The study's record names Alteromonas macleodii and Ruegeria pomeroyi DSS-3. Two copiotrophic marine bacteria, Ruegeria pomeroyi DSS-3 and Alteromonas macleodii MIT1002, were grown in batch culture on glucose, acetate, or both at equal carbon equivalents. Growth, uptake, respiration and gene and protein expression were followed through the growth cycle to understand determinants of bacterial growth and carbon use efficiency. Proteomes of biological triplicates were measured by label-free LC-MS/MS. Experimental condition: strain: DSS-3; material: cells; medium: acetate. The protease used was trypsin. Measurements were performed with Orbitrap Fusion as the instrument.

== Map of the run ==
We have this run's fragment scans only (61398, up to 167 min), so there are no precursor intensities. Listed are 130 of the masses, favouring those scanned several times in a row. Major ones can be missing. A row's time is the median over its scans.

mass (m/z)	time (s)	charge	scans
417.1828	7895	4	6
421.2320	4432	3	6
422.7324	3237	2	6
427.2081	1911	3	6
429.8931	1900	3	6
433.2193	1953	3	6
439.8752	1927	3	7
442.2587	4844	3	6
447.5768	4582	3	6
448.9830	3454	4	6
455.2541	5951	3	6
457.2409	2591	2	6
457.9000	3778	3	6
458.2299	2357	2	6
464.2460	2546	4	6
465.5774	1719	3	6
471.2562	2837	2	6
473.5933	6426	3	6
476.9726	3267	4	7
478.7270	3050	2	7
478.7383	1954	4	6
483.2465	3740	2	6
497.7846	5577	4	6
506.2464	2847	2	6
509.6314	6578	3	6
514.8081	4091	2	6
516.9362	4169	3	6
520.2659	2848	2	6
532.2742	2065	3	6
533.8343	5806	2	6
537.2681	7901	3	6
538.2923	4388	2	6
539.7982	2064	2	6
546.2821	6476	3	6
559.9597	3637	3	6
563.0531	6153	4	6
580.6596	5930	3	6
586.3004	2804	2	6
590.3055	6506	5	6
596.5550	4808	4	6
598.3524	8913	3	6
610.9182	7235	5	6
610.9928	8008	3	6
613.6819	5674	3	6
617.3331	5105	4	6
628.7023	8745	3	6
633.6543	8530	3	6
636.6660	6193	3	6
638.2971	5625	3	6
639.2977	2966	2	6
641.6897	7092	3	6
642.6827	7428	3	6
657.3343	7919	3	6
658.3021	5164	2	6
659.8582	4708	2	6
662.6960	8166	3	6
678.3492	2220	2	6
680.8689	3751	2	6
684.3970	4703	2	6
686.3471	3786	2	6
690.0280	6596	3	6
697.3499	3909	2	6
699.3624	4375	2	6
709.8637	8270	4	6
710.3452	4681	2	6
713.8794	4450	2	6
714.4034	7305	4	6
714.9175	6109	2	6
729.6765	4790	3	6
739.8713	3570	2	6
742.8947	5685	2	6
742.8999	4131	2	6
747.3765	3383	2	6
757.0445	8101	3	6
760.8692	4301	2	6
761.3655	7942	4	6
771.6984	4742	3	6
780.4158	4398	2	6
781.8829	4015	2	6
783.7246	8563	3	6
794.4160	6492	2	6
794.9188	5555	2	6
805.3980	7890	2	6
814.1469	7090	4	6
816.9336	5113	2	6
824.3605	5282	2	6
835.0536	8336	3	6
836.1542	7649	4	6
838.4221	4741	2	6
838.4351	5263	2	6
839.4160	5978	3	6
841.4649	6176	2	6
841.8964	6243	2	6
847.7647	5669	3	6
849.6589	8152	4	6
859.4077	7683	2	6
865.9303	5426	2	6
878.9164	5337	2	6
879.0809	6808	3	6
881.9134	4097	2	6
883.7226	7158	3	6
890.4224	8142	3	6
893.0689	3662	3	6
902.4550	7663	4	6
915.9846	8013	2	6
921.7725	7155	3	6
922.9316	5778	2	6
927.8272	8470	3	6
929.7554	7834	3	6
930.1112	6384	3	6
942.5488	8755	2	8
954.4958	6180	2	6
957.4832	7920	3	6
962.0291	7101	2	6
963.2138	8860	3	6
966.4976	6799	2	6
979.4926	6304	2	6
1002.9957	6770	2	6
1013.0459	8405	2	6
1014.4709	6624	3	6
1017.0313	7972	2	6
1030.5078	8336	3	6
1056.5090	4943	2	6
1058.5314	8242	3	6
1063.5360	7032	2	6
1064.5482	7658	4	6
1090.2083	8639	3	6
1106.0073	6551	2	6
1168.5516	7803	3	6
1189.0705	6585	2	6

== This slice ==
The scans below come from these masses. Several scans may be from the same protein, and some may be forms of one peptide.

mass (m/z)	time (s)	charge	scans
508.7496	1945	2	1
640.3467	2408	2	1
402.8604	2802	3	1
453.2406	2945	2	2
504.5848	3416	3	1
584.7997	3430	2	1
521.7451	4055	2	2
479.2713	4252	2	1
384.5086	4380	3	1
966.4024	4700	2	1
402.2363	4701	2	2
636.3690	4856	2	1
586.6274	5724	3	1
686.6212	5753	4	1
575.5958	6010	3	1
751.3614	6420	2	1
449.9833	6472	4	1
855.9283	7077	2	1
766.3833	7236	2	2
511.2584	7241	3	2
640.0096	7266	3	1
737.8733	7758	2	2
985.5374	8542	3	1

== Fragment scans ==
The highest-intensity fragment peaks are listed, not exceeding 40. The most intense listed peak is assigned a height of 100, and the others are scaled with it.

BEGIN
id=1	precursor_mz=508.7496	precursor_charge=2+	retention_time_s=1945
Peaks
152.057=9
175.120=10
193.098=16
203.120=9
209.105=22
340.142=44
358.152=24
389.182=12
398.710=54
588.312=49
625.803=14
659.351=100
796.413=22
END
Peak assignments:
175.120 → y1
588.312 → y5
659.351 → y6
796.413 → y7
398.710 → y7^2+
358.152 → b3
340.142 → b3-H2O
193.098 → a2
209.105 → internal HA
Best match: GYHAEVNAR (0.99)

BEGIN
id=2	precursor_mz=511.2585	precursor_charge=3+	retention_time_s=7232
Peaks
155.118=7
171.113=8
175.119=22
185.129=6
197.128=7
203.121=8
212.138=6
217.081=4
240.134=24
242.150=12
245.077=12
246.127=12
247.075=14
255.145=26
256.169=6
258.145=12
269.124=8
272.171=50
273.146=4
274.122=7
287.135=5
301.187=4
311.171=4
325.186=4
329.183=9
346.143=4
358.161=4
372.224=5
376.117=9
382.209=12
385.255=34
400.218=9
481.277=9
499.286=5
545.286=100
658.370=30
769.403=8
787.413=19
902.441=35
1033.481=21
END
Peak assignments:
175.119 → y1
272.171 → y2
385.255 → y3
545.286 → y4
273.146 → y4^2+
658.370 → y5
787.413 → y6
902.441 → y7
1033.481 → y8
258.145 → b3
329.183 → b4
400.218 → b5
499.286 → b6
255.145 → y2-NH3
769.403 → y6-H2O
240.134 → b3-H2O
311.171 → b4-H2O
382.209 → b5-H2O
481.277 → b6-H2O
301.187 → a4
372.224 → a5
171.113 → internal AV
185.129 → internal IA
217.081 → internal DE-CO
242.150 → internal AAV
245.077 → internal DE
246.127 → internal LC[Carbamidomethyl]-CO
247.075 → internal MD
274.122 → internal LC[Carbamidomethyl]
346.143 → internal VMD
358.161 → internal DEL
376.117 → internal MDE
Best match: GSIAAVMDELC[Carbamidomethyl]LPR (0.99)

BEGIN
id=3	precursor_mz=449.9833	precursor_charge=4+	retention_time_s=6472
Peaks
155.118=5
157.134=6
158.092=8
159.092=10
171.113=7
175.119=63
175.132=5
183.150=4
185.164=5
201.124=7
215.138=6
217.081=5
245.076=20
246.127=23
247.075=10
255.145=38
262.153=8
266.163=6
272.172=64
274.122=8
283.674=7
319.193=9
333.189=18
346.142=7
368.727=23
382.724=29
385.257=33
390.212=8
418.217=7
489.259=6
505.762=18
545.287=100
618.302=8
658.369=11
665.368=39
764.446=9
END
Compared with scan 2, the neutral mass is about 265.15 Da heavier. Recurring here: scan 2's y1, y2, y3, y4 and y5. Shifted by that mass: that scan's b5 to 665.368 (b7 here), b6 to 764.446 (b8 here).
Peak assignments:
175.119 → y1
272.172 → y2
385.257 → y3
545.287 → y4
658.369 → y5
266.163 → b2
262.153 → b5^2+
665.368 → b7
333.189 → b7^2+
764.446 → b8
382.724 → b8^2+
505.762 → b10^2+
418.217 → b12^3+
158.092 → y1-NH3
255.145 → y2-NH3
618.302 → b12-NH3^2+
171.113 → internal AV
201.124 → internal SI
217.081 → internal DE-CO
245.076 → internal DE
246.127 → internal LC[Carbamidomethyl]-CO
247.075 → internal MD
274.122 → internal LC[Carbamidomethyl]
346.142 → internal VMD
Best match: HKGSIAAVMDELC[Carbamidomethyl]LPR (0.99)

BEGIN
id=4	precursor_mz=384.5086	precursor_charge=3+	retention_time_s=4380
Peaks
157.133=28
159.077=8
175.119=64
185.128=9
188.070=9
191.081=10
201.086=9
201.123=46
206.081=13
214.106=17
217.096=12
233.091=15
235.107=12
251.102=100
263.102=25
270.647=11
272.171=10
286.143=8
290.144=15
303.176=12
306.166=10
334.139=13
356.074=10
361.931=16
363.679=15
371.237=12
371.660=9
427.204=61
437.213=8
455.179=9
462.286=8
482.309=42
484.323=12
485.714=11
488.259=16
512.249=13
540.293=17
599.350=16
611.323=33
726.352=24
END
Peak assignments:
175.119 → y1
290.144 → y2
427.204 → y3
214.106 → y3^2+
540.293 → y4
270.647 → y4^2+
611.323 → y5
306.166 → y5^2+
726.352 → y6
363.679 → y6^2+
437.213 → y7^2+
251.102 → a2
157.133 → internal AI-CO
185.128 → internal AI
235.107 → internal FD-CO
263.102 → internal FD
334.139 → internal FDA
Best match: DYFDAIHDR (0.99)

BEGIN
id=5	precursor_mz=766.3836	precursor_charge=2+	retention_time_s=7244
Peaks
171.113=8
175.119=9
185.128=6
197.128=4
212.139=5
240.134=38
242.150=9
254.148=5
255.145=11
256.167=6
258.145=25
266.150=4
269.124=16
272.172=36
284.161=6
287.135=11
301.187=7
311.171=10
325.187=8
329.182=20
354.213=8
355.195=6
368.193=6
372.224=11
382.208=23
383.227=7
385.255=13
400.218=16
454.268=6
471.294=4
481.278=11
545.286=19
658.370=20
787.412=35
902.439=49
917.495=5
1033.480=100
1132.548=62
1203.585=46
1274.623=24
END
Same neutral mass as scan 2, in a different charge state and at about the same time. The peaks in common include that scan's y1, y2, y3, y4, y5, y6, y7 and y8.
Peak assignments:
175.119 → y1
272.172 → y2
385.255 → y3
545.286 → y4
658.370 → y5
787.412 → y6
902.439 → y7
1033.480 → y8
1132.548 → y9
1203.585 → y10
1274.623 → y11
258.145 → b3
329.182 → b4
400.218 → b5
255.145 → y2-NH3
240.134 → b3-H2O
311.171 → b4-H2O
382.208 → b5-H2O
481.278 → b6-H2O
301.187 → a4
372.224 → a5
171.113 → internal AV
185.128 → internal IA
242.150 → internal AAV
256.167 → internal IAA
Best match: GSIAAVMDELC[Carbamidomethyl]LPR (0.99)

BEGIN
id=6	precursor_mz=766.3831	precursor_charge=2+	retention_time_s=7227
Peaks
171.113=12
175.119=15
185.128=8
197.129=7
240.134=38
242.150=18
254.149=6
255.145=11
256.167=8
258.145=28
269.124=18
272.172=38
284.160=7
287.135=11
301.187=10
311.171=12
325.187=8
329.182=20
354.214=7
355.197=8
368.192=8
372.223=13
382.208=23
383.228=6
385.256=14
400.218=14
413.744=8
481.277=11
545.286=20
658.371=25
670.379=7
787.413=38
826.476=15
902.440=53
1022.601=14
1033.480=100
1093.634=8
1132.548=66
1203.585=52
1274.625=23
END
Same precursor as scan 5 and at about the same time. Shared peaks include scan 5's y4, y5, y6, y7, y8, y9, y10 and y11.
Peak assignments:
175.119 → y1
272.172 → y2
385.256 → y3
545.286 → y4
658.371 → y5
787.413 → y6
902.440 → y7
1033.480 → y8
1132.548 → y9
1203.585 → y10
1274.625 → y11
258.145 → b3
329.182 → b4
400.218 → b5
255.145 → y2-NH3
240.134 → b3-H2O
311.171 → b4-H2O
382.208 → b5-H2O
481.277 → b6-H2O
301.187 → a4
372.223 → a5
185.128 → internal IA
256.167 → internal IAA
Best match: GSIAAVMDELC[Carbamidomethyl]LPR (0.99)
Apparently also in the isolation window: VAALLSGDVDFIAPVPPTDLKR (3+, m/z 765.43): b2 171.113, b3 242.150, y7 826.476, y9 1022.601, y10 1093.634

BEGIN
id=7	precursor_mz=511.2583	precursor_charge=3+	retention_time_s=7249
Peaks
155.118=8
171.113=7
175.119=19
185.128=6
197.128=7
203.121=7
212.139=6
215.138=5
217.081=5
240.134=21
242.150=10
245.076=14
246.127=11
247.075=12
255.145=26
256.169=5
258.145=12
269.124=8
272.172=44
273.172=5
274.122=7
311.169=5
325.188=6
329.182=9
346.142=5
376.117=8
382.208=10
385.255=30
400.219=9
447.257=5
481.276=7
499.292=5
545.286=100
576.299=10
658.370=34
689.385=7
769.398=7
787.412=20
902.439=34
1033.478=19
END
The same neutral mass as scan 5, in a different charge state and at about the same time. Shared peaks include that scan's y1, y2, y3, y4, y5, y6, y7 and y8.
Peak assignments:
175.119 → y1
272.172 → y2
385.255 → y3
545.286 → y4
658.370 → y5
787.412 → y6
902.439 → y7
1033.478 → y8
258.145 → b3
329.182 → b4
400.219 → b5
499.292 → b6
255.145 → y2-NH3
769.398 → y6-H2O
240.134 → b3-H2O
311.169 → b4-H2O
382.208 → b5-H2O
481.276 → b6-H2O
171.113 → internal AV
185.128 → internal IA
217.081 → internal DE-CO
242.150 → internal AAV
245.076 → internal DE
246.127 → internal LC[Carbamidomethyl]-CO
247.075 → internal MD
274.122 → internal LC[Carbamidomethyl]
346.142 → internal VMD
376.117 → internal MDE
Best match: GSIAAVMDELC[Carbamidomethyl]LPR (0.99)

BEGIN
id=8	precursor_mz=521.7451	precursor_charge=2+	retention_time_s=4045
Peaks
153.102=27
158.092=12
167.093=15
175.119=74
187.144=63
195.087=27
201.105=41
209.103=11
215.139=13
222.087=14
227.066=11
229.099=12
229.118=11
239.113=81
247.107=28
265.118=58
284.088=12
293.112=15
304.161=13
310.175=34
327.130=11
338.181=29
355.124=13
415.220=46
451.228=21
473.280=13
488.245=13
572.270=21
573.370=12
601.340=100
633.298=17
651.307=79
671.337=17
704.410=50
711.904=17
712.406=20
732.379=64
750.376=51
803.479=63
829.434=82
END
Peak assignments:
175.119 → y1
304.161 → y2
451.228 → y3
651.307 → y5
750.376 → y6
293.112 → b2
158.092 → y1-NH3
633.298 → y5-H2O
265.118 → a2
Best match: EYVEAFER (0.99)
Apparently also in the isolation window: THVMTLLAR (2+, m/z 521.30): b2 239.113, b3 338.181, y5 573.370, y6 704.410, y7 803.479

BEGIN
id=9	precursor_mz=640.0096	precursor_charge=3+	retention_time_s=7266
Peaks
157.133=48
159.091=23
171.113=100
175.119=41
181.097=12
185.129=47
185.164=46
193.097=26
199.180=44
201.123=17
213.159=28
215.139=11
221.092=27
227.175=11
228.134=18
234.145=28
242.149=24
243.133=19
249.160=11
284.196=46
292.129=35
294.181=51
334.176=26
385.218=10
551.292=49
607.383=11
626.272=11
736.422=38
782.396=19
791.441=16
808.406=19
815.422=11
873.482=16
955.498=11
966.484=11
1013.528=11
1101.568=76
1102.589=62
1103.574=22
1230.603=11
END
Peak assignments:
294.181 → y2
736.422 → y6
873.482 → y7
1101.568 → y9
551.292 → y9^2+
782.396 → y13^2+
171.113 → b2
284.196 → b3
242.149 → internal LAG
292.129 → internal AGY
334.176 → internal GYL
Best match: AVLAGYLEPMHLETVFK (0.99)

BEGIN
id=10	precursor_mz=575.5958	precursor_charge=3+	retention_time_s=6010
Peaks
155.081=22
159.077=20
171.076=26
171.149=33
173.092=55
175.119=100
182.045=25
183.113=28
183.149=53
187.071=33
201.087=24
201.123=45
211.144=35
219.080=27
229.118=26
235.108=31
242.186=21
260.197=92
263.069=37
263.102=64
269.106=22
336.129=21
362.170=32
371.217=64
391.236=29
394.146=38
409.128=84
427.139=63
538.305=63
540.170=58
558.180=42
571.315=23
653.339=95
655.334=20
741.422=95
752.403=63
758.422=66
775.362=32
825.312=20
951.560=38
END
Peak assignments:
260.197 → y2
391.236 → y3
538.305 → y4
752.403 → y6
427.139 → b3
558.180 → b4
242.186 → y2-H2O
409.128 → b3-H2O
540.170 → b4-H2O
362.170 → internal VDF
394.146 → internal DFM
Best match: EC[Carbamidomethyl]HMLNGEVDFMLK with an M+2 precursor (0.95)

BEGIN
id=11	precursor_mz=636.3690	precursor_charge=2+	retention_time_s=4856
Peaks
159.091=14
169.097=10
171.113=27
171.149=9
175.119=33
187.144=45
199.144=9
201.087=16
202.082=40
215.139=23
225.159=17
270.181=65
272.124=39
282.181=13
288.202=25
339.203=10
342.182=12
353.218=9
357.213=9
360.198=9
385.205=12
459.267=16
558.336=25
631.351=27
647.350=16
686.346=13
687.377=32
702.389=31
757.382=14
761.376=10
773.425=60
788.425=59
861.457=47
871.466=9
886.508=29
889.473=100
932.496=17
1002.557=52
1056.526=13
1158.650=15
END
Peak assignments:
175.119 → y1
360.198 → y3
459.267 → y4
558.336 → y5
687.377 → y6
788.425 → y7
889.473 → y8
1002.557 → y9
1158.650 → y11
171.113 → b2
270.181 → b3
871.466 → y8-H2O
171.149 → internal VV-CO
187.144 → internal LT-CO
199.144 → internal VV
215.139 → internal LT
Best match: IGVLTTEVVNAR (0.99)

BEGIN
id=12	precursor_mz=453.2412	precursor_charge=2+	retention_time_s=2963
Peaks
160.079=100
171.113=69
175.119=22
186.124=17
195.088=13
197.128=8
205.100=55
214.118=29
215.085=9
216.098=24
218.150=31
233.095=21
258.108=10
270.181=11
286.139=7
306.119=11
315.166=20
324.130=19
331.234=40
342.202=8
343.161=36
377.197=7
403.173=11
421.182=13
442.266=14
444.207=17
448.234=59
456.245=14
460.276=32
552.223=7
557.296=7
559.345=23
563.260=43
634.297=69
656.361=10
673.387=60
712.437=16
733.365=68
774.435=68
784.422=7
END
Peak assignments:
218.150 → y2
331.234 → y3
460.276 → y4
559.345 → y5
673.387 → y6
774.435 → y7
233.095 → b2
442.266 → y4-H2O
656.361 → y6-NH3
215.085 → b2-H2O
205.100 → a2
315.166 → internal TNV
342.202 → internal VEL
343.161 → internal NVE
444.207 → internal TNVE
456.245 → internal NVEL
Best match: MTNVELAK (0.99)

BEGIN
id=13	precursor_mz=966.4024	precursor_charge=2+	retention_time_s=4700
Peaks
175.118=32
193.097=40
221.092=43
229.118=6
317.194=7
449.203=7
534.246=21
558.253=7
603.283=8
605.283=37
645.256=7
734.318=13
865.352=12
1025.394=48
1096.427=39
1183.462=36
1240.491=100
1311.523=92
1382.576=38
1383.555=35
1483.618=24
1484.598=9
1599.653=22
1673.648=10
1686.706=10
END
Peak assignments:
175.118 → y1
317.194 → y3
534.246 → y5
605.283 → y6
734.318 → y7
865.352 → y8
1025.394 → y9
1096.427 → y10
1183.462 → y11
1240.491 → y12
1311.523 → y13
1382.576 → y14
1483.618 → y15
221.092 → b2
449.203 → b4
603.283 → b6-H2O
193.097 → a2
229.118 → internal LD
Best match: GYLDTAAGSAC[Carbamidomethyl]MEAGC[Carbamidomethyl]AAR (0.99)

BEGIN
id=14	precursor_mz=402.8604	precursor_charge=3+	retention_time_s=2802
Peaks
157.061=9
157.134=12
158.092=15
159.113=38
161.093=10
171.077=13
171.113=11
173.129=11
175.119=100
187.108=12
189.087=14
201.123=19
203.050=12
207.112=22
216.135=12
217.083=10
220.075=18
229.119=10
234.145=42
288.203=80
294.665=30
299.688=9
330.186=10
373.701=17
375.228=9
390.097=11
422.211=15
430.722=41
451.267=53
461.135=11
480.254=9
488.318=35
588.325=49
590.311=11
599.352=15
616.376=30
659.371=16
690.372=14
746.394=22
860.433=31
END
Peak assignments:
175.119 → y1
288.203 → y2
451.267 → y3
588.325 → y4
294.665 → y4^2+
330.186 → y5^2+
746.394 → y6
373.701 → y6^2+
860.433 → y7
430.722 → y7^2+
480.254 → y8^2+
158.092 → y1-NH3
422.211 → y7-NH3^2+
220.075 → a2
159.113 → internal SV-CO
187.108 → internal SV
Best match: C[Carbamidomethyl]SVNSAHYLR (0.99)

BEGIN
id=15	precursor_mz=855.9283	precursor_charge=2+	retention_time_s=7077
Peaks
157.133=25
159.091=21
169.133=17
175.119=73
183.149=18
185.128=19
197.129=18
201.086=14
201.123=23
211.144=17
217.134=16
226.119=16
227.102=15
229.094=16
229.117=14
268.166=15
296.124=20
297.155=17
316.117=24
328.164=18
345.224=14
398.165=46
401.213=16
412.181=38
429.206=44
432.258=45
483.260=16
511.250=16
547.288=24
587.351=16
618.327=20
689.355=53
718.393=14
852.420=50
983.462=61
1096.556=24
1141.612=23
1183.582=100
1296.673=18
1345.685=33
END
Peak assignments:
432.258 → y3
547.288 → y4
618.327 → y5
689.355 → y6
852.420 → y7
983.462 → y8
1096.556 → y9
1183.582 → y10
1296.673 → y11
226.119 → b3-H2O
398.165 → b5-NH3
511.250 → b6-NH3
201.123 → internal LS
229.094 → internal GGN
159.091 → imm. W
Best match: VSGGNLSLMYAADWVK (0.99)

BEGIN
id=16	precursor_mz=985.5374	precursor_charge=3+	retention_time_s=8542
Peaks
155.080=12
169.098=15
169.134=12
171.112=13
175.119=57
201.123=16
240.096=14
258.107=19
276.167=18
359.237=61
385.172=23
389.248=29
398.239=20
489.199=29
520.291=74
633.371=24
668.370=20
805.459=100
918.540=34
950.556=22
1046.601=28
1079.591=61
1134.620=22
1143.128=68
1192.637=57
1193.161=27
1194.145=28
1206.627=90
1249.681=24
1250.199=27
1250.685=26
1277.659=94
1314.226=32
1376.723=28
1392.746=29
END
Peak assignments:
175.119 → y1
276.167 → y2
389.248 → y3
520.291 → y4
633.371 → y5
805.459 → y7
918.540 → y8
1046.601 → y9
1206.627 → y10
1277.659 → y11
1376.723 → y12
1392.746 → y27^2+
171.112 → b2
950.556 → b11-H2O
155.080 → internal PG
201.123 → internal VT
240.096 → internal QE-H2O
258.107 → internal QE
Best match: IGAGLVTLGVSPGAQQEVAC[Carbamidomethyl]QITALMLTR (0.90)

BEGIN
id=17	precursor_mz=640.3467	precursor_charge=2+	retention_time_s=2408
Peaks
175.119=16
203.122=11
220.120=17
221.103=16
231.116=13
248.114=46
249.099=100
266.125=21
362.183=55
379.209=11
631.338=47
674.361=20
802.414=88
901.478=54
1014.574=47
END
Peak assignments:
175.119 → y1
674.361 → y7
802.414 → y8
901.478 → y9
1014.574 → y10
266.125 → b2
379.209 → b3
248.114 → b2-H2O
249.099 → b2-NH3
362.183 → b3-NH3
631.338 → parent-H2O^2+
Best match: QHLVQGSVNAAR (0.90)

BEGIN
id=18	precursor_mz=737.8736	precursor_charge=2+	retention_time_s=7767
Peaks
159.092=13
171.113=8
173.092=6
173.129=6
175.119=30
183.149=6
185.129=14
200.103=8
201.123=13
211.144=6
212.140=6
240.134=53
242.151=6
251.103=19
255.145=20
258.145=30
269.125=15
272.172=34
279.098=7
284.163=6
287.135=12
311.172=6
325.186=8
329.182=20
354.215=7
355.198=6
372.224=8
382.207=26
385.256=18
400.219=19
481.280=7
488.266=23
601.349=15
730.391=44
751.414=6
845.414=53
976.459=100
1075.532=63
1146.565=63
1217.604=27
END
Compared with scan 6, this peptide measures about 57.02 Da lighter. Recurring here: that scan's b3, b4, b5, y1, y2 and y3. Shifted by that mass: scan 6's y4 to 488.266, y5 to 601.349, y6 to 730.391, y7 to 845.414, y8 to 976.459.
Peak assignments:
175.119 → y1
272.172 → y2
385.256 → y3
488.266 → y4
601.349 → y5
730.391 → y6
845.414 → y7
976.459 → y8
1075.532 → y9
1146.565 → y10
1217.604 → y11
258.145 → b3
329.182 → b4
400.219 → b5
255.145 → y2-NH3
240.134 → b3-H2O
311.172 → b4-H2O
382.207 → b5-H2O
481.280 → b6-H2O
372.224 → a5
171.113 → internal AV
173.129 → internal SI-CO
183.149 → internal LP-CO
185.129 → internal IA
201.123 → internal SI
211.144 → internal LP
242.151 → internal AAV
Best match: GSIAAVMDELCLPR (0.99)

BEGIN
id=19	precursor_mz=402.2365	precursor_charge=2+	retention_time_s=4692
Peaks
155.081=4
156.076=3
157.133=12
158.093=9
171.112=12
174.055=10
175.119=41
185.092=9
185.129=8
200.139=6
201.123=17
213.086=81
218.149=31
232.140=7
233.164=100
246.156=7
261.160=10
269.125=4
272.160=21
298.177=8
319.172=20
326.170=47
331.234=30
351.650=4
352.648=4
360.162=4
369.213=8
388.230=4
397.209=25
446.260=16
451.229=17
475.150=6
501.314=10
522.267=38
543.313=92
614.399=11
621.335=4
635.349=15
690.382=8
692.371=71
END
Peak assignments:
218.149 → y2
331.234 → y3
446.260 → y4
543.313 → y5
272.160 → y5^2+
690.382 → y6
261.160 → b2
200.139 → y2-H2O
201.123 → y2-NH3
233.164 → a2
326.170 → internal PDI
397.209 → internal PDIA
Best match: LFPDIAK (0.99)
Apparently also in the isolation window: LGLAFER (2+, m/z 403.23): b2 171.112, y1 175.119, y3 451.229, y4 522.267, y5 635.349, y6 692.371

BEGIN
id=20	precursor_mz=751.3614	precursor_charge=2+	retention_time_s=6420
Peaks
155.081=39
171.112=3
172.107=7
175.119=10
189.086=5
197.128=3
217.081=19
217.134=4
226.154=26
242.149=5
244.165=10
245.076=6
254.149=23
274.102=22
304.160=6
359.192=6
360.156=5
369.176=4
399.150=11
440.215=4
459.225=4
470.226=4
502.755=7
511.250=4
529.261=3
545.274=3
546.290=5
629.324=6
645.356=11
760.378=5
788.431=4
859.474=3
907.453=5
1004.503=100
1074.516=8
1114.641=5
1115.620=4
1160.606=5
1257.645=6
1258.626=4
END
Peak assignments:
175.119 → y1
304.160 → y2
546.290 → y4
645.356 → y5
760.378 → y6
907.453 → y7
1004.503 → y8
502.755 → y8^2+
1257.645 → y11
629.324 → y11^2+
245.076 → b2
399.150 → b4
529.261 → y4-NH3
217.081 → a2
155.081 → internal PG
197.128 → internal VP
254.149 → internal PGV
360.156 → internal PFD
459.225 → internal VPFD
Best match: DEPGVPFDVLEER (0.99)

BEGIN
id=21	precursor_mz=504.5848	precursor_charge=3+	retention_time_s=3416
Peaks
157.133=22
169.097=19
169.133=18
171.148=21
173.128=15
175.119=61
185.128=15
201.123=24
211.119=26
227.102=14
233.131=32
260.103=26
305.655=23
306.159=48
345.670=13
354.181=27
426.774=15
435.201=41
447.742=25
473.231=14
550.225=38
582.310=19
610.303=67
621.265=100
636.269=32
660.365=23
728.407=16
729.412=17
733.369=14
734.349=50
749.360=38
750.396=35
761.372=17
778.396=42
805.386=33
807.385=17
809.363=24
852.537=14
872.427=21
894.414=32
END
Peak assignments:
175.119 → y1
306.159 → y2
435.201 → y3
550.225 → y4
621.265 → y5
734.349 → y6
805.386 → y7
610.303 → b7
305.655 → b7^2+
354.181 → b8^2+
778.396 → b9
211.119 → b2-NH3
345.670 → b8-NH3^2+
761.372 → b9-NH3
582.310 → a7
750.396 → a9
157.133 → internal AL-CO
169.097 → internal PA
185.128 → internal AL
Best match: ARPGGNGPALADEMR (0.99)

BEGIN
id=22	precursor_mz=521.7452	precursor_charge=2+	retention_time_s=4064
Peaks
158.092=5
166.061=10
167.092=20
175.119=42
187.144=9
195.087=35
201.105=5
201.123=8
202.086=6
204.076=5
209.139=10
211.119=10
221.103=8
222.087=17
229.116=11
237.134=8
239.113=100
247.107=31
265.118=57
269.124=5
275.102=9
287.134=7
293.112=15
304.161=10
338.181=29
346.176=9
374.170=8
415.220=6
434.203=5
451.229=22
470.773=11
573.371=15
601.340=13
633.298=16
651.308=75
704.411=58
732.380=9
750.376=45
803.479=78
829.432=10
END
Same precursor as scan 8 and at about the same time. The peaks in common include that scan's b2, y1, y2, y3, y5 and y6.
Peak assignments:
175.119 → y1
304.161 → y2
451.229 → y3
651.308 → y5
750.376 → y6
293.112 → b2
158.092 → y1-NH3
287.134 → y2-NH3
434.203 → y3-NH3
633.298 → y5-H2O
275.102 → b2-H2O
374.170 → b3-H2O
265.118 → a2
Best match: EYVEAFER (0.99)
Apparently also in the isolation window: THVMTLLAR (2+, m/z 521.30): b2 239.113, b3 338.181, y5 573.371, y6 704.411, y7 803.479

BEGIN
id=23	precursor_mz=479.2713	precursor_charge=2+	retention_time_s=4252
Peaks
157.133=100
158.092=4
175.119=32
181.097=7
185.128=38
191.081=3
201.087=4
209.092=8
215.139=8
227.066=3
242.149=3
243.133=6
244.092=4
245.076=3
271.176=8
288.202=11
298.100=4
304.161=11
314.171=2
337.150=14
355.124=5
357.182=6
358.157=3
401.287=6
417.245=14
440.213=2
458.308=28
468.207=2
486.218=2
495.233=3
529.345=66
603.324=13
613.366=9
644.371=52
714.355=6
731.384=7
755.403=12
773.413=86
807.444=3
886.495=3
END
Peak assignments:
175.119 → y1
288.202 → y2
401.287 → y3
458.308 → y4
529.345 → y5
644.371 → y6
773.413 → y7
886.495 → y8
185.128 → b2
314.171 → b3
158.092 → y1-NH3
271.176 → y2-NH3
755.403 → y7-H2O
157.133 → a2
215.139 → internal LE-CO
227.066 → internal ED-H2O
242.149 → internal AGL
243.133 → internal LE
244.092 → internal DAG
245.076 → internal ED
358.157 → internal LED
Best match: ALEDAGLIR (0.99)

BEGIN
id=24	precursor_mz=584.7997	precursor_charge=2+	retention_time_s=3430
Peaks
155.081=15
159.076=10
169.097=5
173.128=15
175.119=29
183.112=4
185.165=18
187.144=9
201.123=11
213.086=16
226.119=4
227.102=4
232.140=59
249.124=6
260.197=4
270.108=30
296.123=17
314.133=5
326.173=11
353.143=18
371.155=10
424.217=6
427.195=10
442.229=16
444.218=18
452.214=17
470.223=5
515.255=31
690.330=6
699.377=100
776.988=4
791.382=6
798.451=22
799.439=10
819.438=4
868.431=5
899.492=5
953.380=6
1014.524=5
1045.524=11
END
Peak assignments:
175.119 → y1
232.140 → y2
444.218 → y4
515.255 → y5
699.377 → y7
798.451 → y8
899.492 → y9
1014.524 → y10
155.081 → b2
270.108 → b3
371.155 → b4
470.223 → b5
427.195 → y4-NH3
353.143 → b4-H2O
452.214 → b5-H2O
442.229 → a5
169.097 → internal AP
173.128 → internal TV-CO
183.112 → internal TV-H2O
201.123 → internal TV
213.086 → internal PD
296.123 → internal PDT-H2O
314.133 → internal PDT
Best match: GPDTVIAAPDGR (0.99)

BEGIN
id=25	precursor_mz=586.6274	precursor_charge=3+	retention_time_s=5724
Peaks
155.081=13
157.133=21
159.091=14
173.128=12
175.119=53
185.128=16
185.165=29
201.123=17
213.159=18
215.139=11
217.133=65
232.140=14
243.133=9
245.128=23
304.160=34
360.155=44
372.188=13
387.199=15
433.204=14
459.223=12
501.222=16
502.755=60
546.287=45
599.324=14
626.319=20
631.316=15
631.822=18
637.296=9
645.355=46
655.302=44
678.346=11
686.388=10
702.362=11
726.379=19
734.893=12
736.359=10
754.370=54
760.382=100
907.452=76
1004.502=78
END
Compared with scan 20, the neutral mass is about 256.15 Da heavier. The peaks in common include that scan's y1, y2, y4, y5, y6, y7, y8 and y8^2+. Moved by the same mass: scan 20's b4 to 655.302 (b7 here).
Peak assignments:
175.119 → y1
304.160 → y2
433.204 → y3
546.287 → y4
645.355 → y5
760.382 → y6
907.452 → y7
1004.502 → y8
502.755 → y8^2+
372.188 → b4
655.302 → b7
754.370 → b8
637.296 → b7-H2O
736.359 → b8-H2O
726.379 → a8
155.081 → internal PG
185.165 → internal VL-CO
213.159 → internal VL
215.139 → internal LE-CO
217.133 → internal PF-CO
243.133 → internal LE
245.128 → internal PF
360.155 → internal PFD
459.223 → internal VPFD
Best match: GAKDEPGVPFDVLEER (0.99)

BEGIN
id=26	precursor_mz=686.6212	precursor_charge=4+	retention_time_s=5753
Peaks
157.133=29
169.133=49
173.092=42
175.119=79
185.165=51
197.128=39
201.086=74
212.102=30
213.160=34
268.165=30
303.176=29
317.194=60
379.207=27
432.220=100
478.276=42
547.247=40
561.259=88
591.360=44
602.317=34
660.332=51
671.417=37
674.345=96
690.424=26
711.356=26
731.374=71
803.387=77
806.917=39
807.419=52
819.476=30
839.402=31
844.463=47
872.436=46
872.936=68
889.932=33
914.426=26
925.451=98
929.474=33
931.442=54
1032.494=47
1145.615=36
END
Peak assignments:
175.119 → y1
317.194 → y3
432.220 → y4
561.259 → y5
674.345 → y6
803.387 → y7
931.442 → y8
1032.494 → y9
379.207 → b4
478.276 → b5
591.360 → b6
690.424 → b7
819.476 → b8
914.426 → y8-NH3
169.133 → internal PV-CO
185.165 → internal VL-CO
197.128 → internal PV
213.160 → internal VL
268.165 → internal PVA
Best match: AGLHVLVEKPVALNAAQTQEIEDAAR (0.99)

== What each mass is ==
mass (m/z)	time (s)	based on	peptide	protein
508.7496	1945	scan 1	GYHAEVNAR	Leucine-responsive regulatory protein, putative (Q5LUZ8)
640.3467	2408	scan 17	QHLVQGSVNAAR	Oxidoreductase, Gfo/Idh/MocA family (Q5LV50)
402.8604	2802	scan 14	C[Carbamidomethyl]SVNSAHYLR	nnrD
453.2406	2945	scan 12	MTNVELAK	Leucine-responsive regulatory protein, putative (Q5LUZ8)
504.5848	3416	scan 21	ARPGGNGPALADEMR	Transcriptional regulator, TetR family (Q5LNB3)
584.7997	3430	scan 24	GPDTVIAAPDGR	nnrD
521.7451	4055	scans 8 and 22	EYVEAFER	dctD-1
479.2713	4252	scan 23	ALEDAGLIR	Leucine-responsive regulatory protein, putative (Q5LUZ8)
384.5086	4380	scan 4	DYFDAIHDR	Oxidoreductase, Gfo/Idh/MocA family (Q5LV50)
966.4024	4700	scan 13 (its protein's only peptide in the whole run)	GYLDTAAGSAC[Carbamidomethyl]MEAGC[Carbamidomethyl]AAR	4Fe-4S ferredoxin-type domain-containing protein (Q5LW19) (rests on one peptide)
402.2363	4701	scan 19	LFPDIAK	nnrD
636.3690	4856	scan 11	IGVLTTEVVNAR	nnrD
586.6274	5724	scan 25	GAKDEPGVPFDVLEER	Leucine-responsive regulatory protein, putative (Q5LUZ8)
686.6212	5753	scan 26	AGLHVLVEKPVALNAAQTQEIEDAAR	Oxidoreductase, Gfo/Idh/MocA family (Q5LV50)
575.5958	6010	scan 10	EC[Carbamidomethyl]HMLNGEVDFMLK with an M+2 precursor	Leucine-responsive regulatory protein, putative (Q5LUZ8)
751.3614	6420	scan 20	DEPGVPFDVLEER	Leucine-responsive regulatory protein, putative (Q5LUZ8)
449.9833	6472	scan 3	HKGSIAAVMDELC[Carbamidomethyl]LPR	dctD-1
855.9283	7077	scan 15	VSGGNLSLMYAADWVK	Oxidoreductase, Gfo/Idh/MocA family (Q5LV50)
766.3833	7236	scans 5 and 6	GSIAAVMDELC[Carbamidomethyl]LPR	dctD-1
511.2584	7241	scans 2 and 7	GSIAAVMDELC[Carbamidomethyl]LPR	dctD-1
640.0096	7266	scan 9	AVLAGYLEPMHLETVFK	Transcriptional regulator, TetR family (Q5LNB3)
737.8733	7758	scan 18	GSIAAVMDELCLPR	dctD-1
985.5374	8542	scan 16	IGAGLVTLGVSPGAQQEVAC[Carbamidomethyl]QITALMLTR	nnrD

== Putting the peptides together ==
- Scans 1, 10, 12, 20, 23 and 25: 6 peptides of Leucine-responsive regulatory protein, putative (SPO0904, Q5LUZ8). These scans cover residues 23-30, 45-62, 99-112 and 146-161 of its 166 residues.
- Scans 2, 3, 5, 6, 7, 8, 18 and 22: 3 peptides of C4-dicarboxylate transport transcriptional regulatory protein DctD (dctD-1, Q5LS76). These scans cover residues 394-401 and 411-426 of its 444 residues.
- Scans 4, 15, 17 and 26: 4 peptides of Oxidoreductase, Gfo/Idh/MocA family (SPO0852, Q5LV50). These scans cover residues 89-114, 287-298, 606-614 and 621-636 of its 699 residues.
- Scans 9 and 21: 2 peptides of Transcriptional regulator, TetR family (SPO3299, Q5LNB3). These scans cover residues 74-105 of its 194 residues.
- Scans 11, 14, 16, 19 and 24: 5 peptides of Bifunctional NAD(P)H-hydrate repair enzyme (nnrD, Q5LR39). These scans cover residues 181-192, 319-347, 428-434 and 467-488 of its 556 residues.